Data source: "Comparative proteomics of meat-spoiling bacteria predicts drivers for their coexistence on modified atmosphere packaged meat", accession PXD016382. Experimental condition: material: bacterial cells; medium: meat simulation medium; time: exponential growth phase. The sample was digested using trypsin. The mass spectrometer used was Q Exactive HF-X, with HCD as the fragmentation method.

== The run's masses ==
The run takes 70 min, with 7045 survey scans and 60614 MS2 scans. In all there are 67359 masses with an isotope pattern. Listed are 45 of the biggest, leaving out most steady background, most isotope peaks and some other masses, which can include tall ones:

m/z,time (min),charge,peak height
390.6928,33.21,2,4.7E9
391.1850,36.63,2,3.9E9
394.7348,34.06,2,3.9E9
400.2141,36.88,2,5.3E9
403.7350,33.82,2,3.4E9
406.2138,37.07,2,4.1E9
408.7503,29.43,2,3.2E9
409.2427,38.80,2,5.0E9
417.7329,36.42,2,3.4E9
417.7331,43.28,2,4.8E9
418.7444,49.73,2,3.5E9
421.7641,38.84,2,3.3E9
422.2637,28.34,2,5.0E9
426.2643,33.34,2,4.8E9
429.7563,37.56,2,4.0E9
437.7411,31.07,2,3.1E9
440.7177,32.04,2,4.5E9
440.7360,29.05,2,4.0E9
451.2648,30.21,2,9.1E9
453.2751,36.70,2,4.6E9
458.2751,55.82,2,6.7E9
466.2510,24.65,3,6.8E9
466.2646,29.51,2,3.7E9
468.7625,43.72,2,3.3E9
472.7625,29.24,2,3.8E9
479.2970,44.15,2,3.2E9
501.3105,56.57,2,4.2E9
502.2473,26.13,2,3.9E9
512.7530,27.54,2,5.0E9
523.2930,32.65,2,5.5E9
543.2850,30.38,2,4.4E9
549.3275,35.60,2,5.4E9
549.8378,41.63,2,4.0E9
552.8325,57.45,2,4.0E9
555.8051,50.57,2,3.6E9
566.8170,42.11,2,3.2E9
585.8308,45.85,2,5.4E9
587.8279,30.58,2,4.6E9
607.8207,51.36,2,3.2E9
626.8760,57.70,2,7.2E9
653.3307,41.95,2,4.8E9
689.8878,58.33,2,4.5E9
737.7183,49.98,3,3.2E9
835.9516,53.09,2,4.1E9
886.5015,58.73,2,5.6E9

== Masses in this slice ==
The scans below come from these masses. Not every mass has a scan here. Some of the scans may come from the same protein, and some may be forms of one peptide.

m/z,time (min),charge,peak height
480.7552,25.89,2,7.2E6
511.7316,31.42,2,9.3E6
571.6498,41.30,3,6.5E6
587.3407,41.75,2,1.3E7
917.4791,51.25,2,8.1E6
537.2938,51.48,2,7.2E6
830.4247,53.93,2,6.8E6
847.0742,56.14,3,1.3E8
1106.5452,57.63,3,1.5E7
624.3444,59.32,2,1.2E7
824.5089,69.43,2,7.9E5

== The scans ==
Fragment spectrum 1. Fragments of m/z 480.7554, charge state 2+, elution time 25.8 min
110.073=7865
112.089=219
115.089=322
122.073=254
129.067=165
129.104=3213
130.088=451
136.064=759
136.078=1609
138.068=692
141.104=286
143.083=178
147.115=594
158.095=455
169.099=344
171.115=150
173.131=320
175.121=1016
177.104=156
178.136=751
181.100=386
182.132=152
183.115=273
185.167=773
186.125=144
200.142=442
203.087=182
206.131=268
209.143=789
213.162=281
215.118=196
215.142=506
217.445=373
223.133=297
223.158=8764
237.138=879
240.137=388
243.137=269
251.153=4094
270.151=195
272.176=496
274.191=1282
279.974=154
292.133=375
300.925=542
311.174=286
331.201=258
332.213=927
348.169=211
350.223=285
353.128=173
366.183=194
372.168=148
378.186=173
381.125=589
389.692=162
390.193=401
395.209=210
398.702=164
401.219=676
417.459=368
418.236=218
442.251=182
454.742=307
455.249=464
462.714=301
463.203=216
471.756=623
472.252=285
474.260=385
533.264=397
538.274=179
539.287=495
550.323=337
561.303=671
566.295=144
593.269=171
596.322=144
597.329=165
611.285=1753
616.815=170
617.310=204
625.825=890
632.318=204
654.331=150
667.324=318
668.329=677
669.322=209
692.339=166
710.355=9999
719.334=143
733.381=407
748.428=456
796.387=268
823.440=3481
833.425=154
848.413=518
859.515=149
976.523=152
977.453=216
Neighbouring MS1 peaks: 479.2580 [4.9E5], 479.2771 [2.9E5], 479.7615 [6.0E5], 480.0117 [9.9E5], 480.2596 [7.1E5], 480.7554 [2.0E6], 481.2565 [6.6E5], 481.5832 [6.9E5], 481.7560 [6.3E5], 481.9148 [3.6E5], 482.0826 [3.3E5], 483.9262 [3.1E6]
Peptide call: HIVESYGR - 0.99
Source protein: 2-deoxy-D-gluconate 3-dehydrogenase (C122C_1787, A0A9Q3SW98)
Ion assignments: imm. H 110.073, imm. R-NH3 112.089, imm. Y 136.078, y1-NH3 158.095, y1 175.121, int(IV-CO) 185.167, int(IV) 213.162, y2-NH3 215.118, a2 223.158, b4++ 240.137, b2 251.153, b3-H2O 332.213, b3 350.223, y3 395.209, b5 566.295, y5-H2O 593.269, y5 611.285, y6-H2O 692.339, y6 710.355, y7 823.440

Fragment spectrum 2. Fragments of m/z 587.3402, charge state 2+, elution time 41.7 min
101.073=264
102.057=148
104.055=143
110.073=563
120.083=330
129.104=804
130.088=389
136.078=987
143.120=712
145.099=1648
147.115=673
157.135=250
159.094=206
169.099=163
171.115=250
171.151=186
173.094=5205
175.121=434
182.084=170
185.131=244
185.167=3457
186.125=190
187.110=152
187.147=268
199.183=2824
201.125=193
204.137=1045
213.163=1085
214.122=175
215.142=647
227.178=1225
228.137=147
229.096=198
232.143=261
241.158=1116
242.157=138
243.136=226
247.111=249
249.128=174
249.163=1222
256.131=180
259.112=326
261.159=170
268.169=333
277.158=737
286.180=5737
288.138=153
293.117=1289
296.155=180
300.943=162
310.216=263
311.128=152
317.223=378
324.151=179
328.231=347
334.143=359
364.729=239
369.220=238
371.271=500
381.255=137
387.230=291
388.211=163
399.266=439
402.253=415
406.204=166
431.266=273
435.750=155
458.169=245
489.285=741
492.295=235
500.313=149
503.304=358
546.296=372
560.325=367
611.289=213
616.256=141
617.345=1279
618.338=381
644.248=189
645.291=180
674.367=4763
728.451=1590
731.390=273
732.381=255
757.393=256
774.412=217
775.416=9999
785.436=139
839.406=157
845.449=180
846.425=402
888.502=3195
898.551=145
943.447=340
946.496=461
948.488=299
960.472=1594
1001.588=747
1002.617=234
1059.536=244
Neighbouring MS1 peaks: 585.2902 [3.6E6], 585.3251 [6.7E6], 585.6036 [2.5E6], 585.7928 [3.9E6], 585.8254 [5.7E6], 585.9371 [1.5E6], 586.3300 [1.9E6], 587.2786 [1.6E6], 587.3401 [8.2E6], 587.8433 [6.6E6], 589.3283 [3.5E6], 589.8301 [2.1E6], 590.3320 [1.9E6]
Peptide call: TALITGGASGLGR - 0.99
Source protein: 2-deoxy-D-gluconate 3-dehydrogenase (C122C_1787, A0A9Q3SW98)
Ion assignments: int(GL-CO) 143.120, a2 145.099, int(AL-CO) 157.135, int(GL) 171.115, b2 173.094, y1 175.121, int(AL) 185.131, int(IT-CO) 187.147, int(LI-CO) 199.183, int(IT) 215.142, int(LI) 227.178, int(GLG) 228.137, y2 232.143, b3-H2O 268.169, b3 286.180, a4 371.271, b4-H2O 381.255, y9++ 388.211, b4 399.266, y4 402.253, y10-H2O++ 435.750, y5 489.285, y11-H2O++ 492.295, b5 500.313, y6 560.325, y7 617.345, y8 674.367, y9 775.416, y10 888.502, y11 1001.588
Likely interfering peptide: IVNNNDWLGK, 2+, precursor 586.81. Ions: y1 147.115, y2 204.137, b2 213.163, y3 317.223, y4 503.304, y6 732.381, y7 846.425, y8 960.472, y9 1059.536

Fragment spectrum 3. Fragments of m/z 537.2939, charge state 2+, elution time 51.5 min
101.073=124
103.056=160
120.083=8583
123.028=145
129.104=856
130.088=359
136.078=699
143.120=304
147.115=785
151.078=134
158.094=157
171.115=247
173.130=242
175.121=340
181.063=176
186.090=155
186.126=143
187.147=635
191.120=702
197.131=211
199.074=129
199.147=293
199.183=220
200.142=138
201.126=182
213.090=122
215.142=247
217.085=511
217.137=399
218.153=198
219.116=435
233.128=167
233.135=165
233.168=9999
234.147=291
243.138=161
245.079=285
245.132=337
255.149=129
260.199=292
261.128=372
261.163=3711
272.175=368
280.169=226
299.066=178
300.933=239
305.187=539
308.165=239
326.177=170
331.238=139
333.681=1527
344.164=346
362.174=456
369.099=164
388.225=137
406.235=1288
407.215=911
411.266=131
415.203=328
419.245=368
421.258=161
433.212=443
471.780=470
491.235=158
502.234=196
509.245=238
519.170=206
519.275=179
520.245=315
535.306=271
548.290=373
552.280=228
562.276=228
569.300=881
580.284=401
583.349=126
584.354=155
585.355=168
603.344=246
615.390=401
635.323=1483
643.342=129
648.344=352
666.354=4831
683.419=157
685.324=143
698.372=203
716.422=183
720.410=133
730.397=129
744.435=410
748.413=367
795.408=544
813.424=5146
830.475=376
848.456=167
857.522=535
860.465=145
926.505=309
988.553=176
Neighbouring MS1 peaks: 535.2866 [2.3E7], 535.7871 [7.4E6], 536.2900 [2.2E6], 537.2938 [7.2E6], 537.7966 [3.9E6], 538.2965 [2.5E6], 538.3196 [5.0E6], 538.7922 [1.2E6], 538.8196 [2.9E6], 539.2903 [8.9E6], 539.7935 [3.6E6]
Peptide call: FIFPYTASK - 0.99
Source protein: 2-deoxy-D-gluconate 3-dehydrogenase (C122C_1787, A0A9Q3SW98)
Ion assignments: imm. F 120.083, y1-H2O 129.104, y1-NH3 130.088, imm. Y 136.078, y1 147.115, int(FP-CO) 217.137, a2 233.168, y2 234.147, int(FP) 245.132, int(PY) 261.128, b2 261.163, y3 305.187, y6++ 333.681, int(PYT-H2O) 344.164, int(PYT) 362.174, y4-H2O 388.225, y4 406.235, y7++ 407.215, int(PYTA) 433.212, int(FPYT) 509.245, int(PYTAS) 520.245, y5 569.300, y6-H2O 648.344, y6 666.354, y7-H2O 795.408, y7 813.424, y8 926.505

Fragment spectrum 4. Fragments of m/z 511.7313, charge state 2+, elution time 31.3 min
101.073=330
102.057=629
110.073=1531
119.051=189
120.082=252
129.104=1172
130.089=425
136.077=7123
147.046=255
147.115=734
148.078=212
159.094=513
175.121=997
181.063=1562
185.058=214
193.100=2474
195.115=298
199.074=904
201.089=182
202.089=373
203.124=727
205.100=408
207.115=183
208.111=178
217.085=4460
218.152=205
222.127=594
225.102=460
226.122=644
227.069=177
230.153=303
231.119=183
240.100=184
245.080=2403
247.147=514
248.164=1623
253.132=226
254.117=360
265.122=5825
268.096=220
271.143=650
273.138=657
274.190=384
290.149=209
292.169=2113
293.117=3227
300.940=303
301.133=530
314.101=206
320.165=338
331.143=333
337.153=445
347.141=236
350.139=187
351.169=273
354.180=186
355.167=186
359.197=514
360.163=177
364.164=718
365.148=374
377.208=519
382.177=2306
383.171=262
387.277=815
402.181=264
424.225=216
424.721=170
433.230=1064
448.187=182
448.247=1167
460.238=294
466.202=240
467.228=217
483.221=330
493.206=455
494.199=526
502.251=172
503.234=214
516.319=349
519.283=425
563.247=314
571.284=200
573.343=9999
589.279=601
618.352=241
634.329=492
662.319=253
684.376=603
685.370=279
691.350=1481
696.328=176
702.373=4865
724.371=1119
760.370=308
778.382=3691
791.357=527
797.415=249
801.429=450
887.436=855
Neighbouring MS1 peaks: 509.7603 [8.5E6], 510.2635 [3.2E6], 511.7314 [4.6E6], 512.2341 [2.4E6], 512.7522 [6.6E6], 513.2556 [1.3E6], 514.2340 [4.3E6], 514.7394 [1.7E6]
Peptide call: DESGWAETK - 0.99
Source protein: 2-deoxy-D-gluconate 3-dehydrogenase (C122C_1787, A0A9Q3SW98)
Ion assignments: imm. E 102.057, y1-H2O 129.104, y1-NH3 130.089, y1 147.115, imm. W 159.094, a2 217.085, b2-H2O 227.069, y2-H2O 230.153, b2 245.080, y2 248.164, b3-H2O 314.101, int(SGW) 331.143, y3-H2O 359.197, y3 377.208, int(SGWA) 402.181, y4 448.247, y5 634.329, y6 691.350, y7-H2O 760.370, y7 778.382

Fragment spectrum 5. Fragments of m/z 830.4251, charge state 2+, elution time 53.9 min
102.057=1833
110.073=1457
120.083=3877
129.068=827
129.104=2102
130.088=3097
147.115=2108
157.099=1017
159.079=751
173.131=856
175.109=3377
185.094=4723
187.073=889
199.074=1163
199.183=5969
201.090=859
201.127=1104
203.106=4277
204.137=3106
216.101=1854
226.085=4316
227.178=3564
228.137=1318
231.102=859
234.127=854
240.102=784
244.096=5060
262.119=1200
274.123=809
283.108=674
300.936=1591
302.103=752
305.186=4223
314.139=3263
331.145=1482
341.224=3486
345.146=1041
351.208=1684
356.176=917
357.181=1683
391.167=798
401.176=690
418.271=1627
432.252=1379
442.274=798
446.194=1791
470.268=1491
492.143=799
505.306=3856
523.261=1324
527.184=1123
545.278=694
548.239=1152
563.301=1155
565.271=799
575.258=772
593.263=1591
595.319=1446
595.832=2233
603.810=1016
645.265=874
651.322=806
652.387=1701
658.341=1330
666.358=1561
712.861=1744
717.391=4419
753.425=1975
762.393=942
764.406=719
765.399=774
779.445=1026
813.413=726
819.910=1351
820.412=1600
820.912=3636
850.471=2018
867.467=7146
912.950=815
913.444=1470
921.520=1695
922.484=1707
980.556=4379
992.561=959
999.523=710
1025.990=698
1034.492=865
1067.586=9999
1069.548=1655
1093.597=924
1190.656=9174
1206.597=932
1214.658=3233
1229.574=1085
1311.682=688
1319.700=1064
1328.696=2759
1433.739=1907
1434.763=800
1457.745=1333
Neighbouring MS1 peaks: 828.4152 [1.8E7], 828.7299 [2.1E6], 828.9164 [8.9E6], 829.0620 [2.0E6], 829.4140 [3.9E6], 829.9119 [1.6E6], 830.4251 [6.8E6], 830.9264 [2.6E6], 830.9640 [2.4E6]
Peptide call: TTENFSINTFSLTGK - 0.99
Source protein: 2-deoxy-D-gluconate 3-dehydrogenase (C122C_1787, A0A9Q3SW98)
Ion assignments: imm. E 102.057, imm. F 120.083, y1-H2O 129.104, y1-NH3 130.088, y1 147.115, a2 175.109, b2-H2O 185.094, b2 203.106, y2 204.137, y3 305.186, b3-H2O 314.139, int(TEN) 345.146, int(ENF) 391.167, y4 418.271, b4 446.194, y5 505.306, a5 565.271, b5-H2O 575.258, b5 593.263, y7 753.425, y8 867.467, y9 980.556, y10 1067.586, y11 1214.658, y12-NH3 1311.682, y12 1328.696, y13 1457.745

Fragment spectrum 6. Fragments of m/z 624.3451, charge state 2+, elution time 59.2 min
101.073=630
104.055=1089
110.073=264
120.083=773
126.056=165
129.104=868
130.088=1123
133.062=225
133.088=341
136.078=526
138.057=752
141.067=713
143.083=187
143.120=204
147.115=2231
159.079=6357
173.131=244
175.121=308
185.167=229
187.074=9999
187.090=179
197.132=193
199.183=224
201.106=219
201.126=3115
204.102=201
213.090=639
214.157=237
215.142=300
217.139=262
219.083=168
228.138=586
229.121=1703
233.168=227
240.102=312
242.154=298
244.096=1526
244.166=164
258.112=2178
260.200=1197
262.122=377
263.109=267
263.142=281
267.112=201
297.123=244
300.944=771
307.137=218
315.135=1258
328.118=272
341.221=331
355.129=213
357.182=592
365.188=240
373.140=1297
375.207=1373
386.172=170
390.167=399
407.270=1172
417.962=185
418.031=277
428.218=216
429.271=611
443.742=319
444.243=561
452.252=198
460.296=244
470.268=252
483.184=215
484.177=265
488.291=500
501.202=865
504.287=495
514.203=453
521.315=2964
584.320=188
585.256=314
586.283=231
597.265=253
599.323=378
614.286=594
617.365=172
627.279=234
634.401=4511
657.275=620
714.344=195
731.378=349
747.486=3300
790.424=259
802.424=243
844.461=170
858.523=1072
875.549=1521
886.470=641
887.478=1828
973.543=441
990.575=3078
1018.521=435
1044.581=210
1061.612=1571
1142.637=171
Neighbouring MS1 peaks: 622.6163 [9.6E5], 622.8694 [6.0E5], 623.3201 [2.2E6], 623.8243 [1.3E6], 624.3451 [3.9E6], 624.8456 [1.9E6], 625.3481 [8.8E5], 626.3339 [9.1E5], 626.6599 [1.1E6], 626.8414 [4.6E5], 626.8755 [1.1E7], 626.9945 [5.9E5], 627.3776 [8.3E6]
Peptide call: DAADQIINFIK - 0.99
Source protein: 2-deoxy-D-gluconate 3-dehydrogenase (C122C_1787, A0A9Q3SW98)
Ion assignments: imm. Q 101.073, imm. F 120.083, y1-H2O 129.104, y1-NH3 130.088, int(AA) 143.083, y1 147.115, a2 159.079, b2 187.074, int(QI-CO) 214.157, int(IN) 228.138, b3-H2O 240.102, int(QI) 242.154, int(DQ) 244.096, b3 258.112, y2 260.200, int(NF) 262.122, int(ADQ) 315.135, int(IIN) 341.221, b4-H2O 355.129, int(DQI) 357.182, b4 373.140, int(INF) 375.207, int(AADQ) 386.172, y3 407.270, int(ADQI) 428.218, int(DQII) 470.268, b5-NH3 484.177, int(IINF) 488.291, b5 501.202, y4-NH3 504.287, y4 521.315, b6-NH3 597.265, b6 614.286, y5 634.401, y6 747.486, y7-NH3 858.523, y7 875.549, y8-NH3 973.543, y8 990.575, y9-NH3 1044.581, y9 1061.612

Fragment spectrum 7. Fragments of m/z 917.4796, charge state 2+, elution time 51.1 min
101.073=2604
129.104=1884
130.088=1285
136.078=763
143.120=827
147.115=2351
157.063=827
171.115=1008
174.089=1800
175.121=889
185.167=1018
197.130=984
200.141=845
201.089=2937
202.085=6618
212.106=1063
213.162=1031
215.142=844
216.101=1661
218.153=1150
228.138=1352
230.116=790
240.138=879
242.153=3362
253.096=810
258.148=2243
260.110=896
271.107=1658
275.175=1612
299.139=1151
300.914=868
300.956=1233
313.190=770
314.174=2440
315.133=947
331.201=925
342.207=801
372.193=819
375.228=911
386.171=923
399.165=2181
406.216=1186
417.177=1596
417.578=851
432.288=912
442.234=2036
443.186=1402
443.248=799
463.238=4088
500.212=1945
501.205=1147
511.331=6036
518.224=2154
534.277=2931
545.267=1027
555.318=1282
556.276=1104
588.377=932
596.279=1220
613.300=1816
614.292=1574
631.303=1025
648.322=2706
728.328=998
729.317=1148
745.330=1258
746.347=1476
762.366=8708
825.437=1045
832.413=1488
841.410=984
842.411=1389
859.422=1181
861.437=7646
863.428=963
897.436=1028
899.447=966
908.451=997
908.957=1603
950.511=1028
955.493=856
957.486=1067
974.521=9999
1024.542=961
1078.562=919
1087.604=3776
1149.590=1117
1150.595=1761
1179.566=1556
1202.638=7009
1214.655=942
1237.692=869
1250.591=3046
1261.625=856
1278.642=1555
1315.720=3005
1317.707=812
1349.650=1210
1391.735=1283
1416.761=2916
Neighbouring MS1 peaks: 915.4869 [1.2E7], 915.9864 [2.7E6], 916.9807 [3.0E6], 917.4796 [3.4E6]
Peptide call: NSSQTLDILVNNAGMQK picked at isotope +1 - 0.99
Source protein: 2-deoxy-D-gluconate 3-dehydrogenase (C122C_1787, A0A9Q3SW98)
Ion assignments: imm. Q 101.073, y1-H2O 129.104, y1-NH3 130.088, y1 147.115, a2 174.089, int(LV-CO) 185.167, int(TL-H2O) 197.130, b2 202.085, int(QT-H2O) 212.106, int(LV) 213.162, int(TL) 215.142, int(SQ) 216.101, int(QT) 230.116, y2-NH3 258.148, int(MQ) 260.110, b3-H2O 271.107, y2 275.175, int(LDI) 342.207, b4-H2O 399.165, y3 406.216, b4 417.177, y4 463.238, b5-H2O 500.212, b5-NH3 501.205, b5 518.224, y5 534.277, b6-H2O 613.300, b6-NH3 614.292, b6 631.303, y6 648.322, b7-H2O 728.328, b7-NH3 729.317, y7-NH3 745.330, b7 746.347, y7 762.366, b8-H2O 841.410, b8-H2O isotope 842.411, b8 859.422, y8 861.437, p-NH3++ 908.451, p-NH3++ isotope 908.957, b9-NH3 955.493, y9-NH3 957.486, y9 974.521, y10 1087.604, y11 1202.638, y12 1315.720, y13 1416.761

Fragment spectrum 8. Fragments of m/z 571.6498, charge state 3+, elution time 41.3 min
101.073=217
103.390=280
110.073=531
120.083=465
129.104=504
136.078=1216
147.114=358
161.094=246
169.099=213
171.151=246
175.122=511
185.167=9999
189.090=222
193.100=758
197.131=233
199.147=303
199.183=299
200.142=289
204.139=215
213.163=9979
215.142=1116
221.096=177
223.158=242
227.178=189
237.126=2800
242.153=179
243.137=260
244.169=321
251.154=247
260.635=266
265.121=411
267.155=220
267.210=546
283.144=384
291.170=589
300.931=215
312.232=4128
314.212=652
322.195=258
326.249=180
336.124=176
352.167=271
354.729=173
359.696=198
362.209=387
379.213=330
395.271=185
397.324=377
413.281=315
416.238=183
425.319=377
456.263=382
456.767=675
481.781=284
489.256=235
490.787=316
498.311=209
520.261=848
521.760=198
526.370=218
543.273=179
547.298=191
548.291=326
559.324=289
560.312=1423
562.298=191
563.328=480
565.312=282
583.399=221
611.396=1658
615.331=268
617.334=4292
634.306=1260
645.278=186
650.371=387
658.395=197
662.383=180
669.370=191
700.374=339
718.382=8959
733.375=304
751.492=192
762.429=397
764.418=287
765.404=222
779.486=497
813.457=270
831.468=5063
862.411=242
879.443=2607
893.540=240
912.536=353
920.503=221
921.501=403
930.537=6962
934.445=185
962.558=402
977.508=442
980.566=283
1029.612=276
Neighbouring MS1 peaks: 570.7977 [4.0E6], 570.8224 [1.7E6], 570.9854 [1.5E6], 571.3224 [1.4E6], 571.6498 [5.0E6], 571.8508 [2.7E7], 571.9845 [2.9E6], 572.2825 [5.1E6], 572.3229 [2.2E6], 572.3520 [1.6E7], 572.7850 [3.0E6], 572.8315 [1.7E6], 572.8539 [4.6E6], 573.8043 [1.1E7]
Peptide call: not identified

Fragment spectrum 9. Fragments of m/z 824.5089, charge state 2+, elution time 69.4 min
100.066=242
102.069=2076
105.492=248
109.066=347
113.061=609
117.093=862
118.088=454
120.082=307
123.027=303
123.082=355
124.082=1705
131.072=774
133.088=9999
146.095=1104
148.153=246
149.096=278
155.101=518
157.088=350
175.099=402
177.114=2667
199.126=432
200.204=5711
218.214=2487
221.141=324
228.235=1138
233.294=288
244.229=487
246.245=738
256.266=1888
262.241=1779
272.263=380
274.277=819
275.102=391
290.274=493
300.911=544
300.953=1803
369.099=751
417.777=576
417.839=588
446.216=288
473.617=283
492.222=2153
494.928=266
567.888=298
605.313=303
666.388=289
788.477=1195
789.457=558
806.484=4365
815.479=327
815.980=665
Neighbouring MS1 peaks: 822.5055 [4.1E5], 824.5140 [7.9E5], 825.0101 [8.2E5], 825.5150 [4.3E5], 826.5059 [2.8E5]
Peptide call: unassigned

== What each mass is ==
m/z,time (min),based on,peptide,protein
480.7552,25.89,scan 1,HIVESYGR,2-deoxy-D-gluconate 3-dehydrogenase (A0A9Q3SW98)
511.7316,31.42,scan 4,DESGWAETK,2-deoxy-D-gluconate 3-dehydrogenase (A0A9Q3SW98)
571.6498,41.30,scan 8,unassigned,-
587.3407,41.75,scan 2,TALITGGASGLGR,2-deoxy-D-gluconate 3-dehydrogenase (A0A9Q3SW98)
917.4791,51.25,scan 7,NSSQTLDILVNNAGMQK picked at isotope +1,2-deoxy-D-gluconate 3-dehydrogenase (A0A9Q3SW98)
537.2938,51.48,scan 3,FIFPYTASK,2-deoxy-D-gluconate 3-dehydrogenase (A0A9Q3SW98)
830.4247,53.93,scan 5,TTENFSINTFSLTGK,2-deoxy-D-gluconate 3-dehydrogenase (A0A9Q3SW98)
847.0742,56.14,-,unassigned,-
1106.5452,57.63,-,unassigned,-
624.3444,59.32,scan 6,DAADQIINFIK,2-deoxy-D-gluconate 3-dehydrogenase (A0A9Q3SW98)
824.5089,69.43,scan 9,unassigned,-

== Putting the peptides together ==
- Scans 1, 2, 3, 4, 5, 6 and 7: 7 peptides of 2-deoxy-D-gluconate 3-dehydrogenase (C122C_1787, A0A9Q3SW98). These scans cover residues 2-29, 48-64, 77-104 and 160-168 of its 259 residues.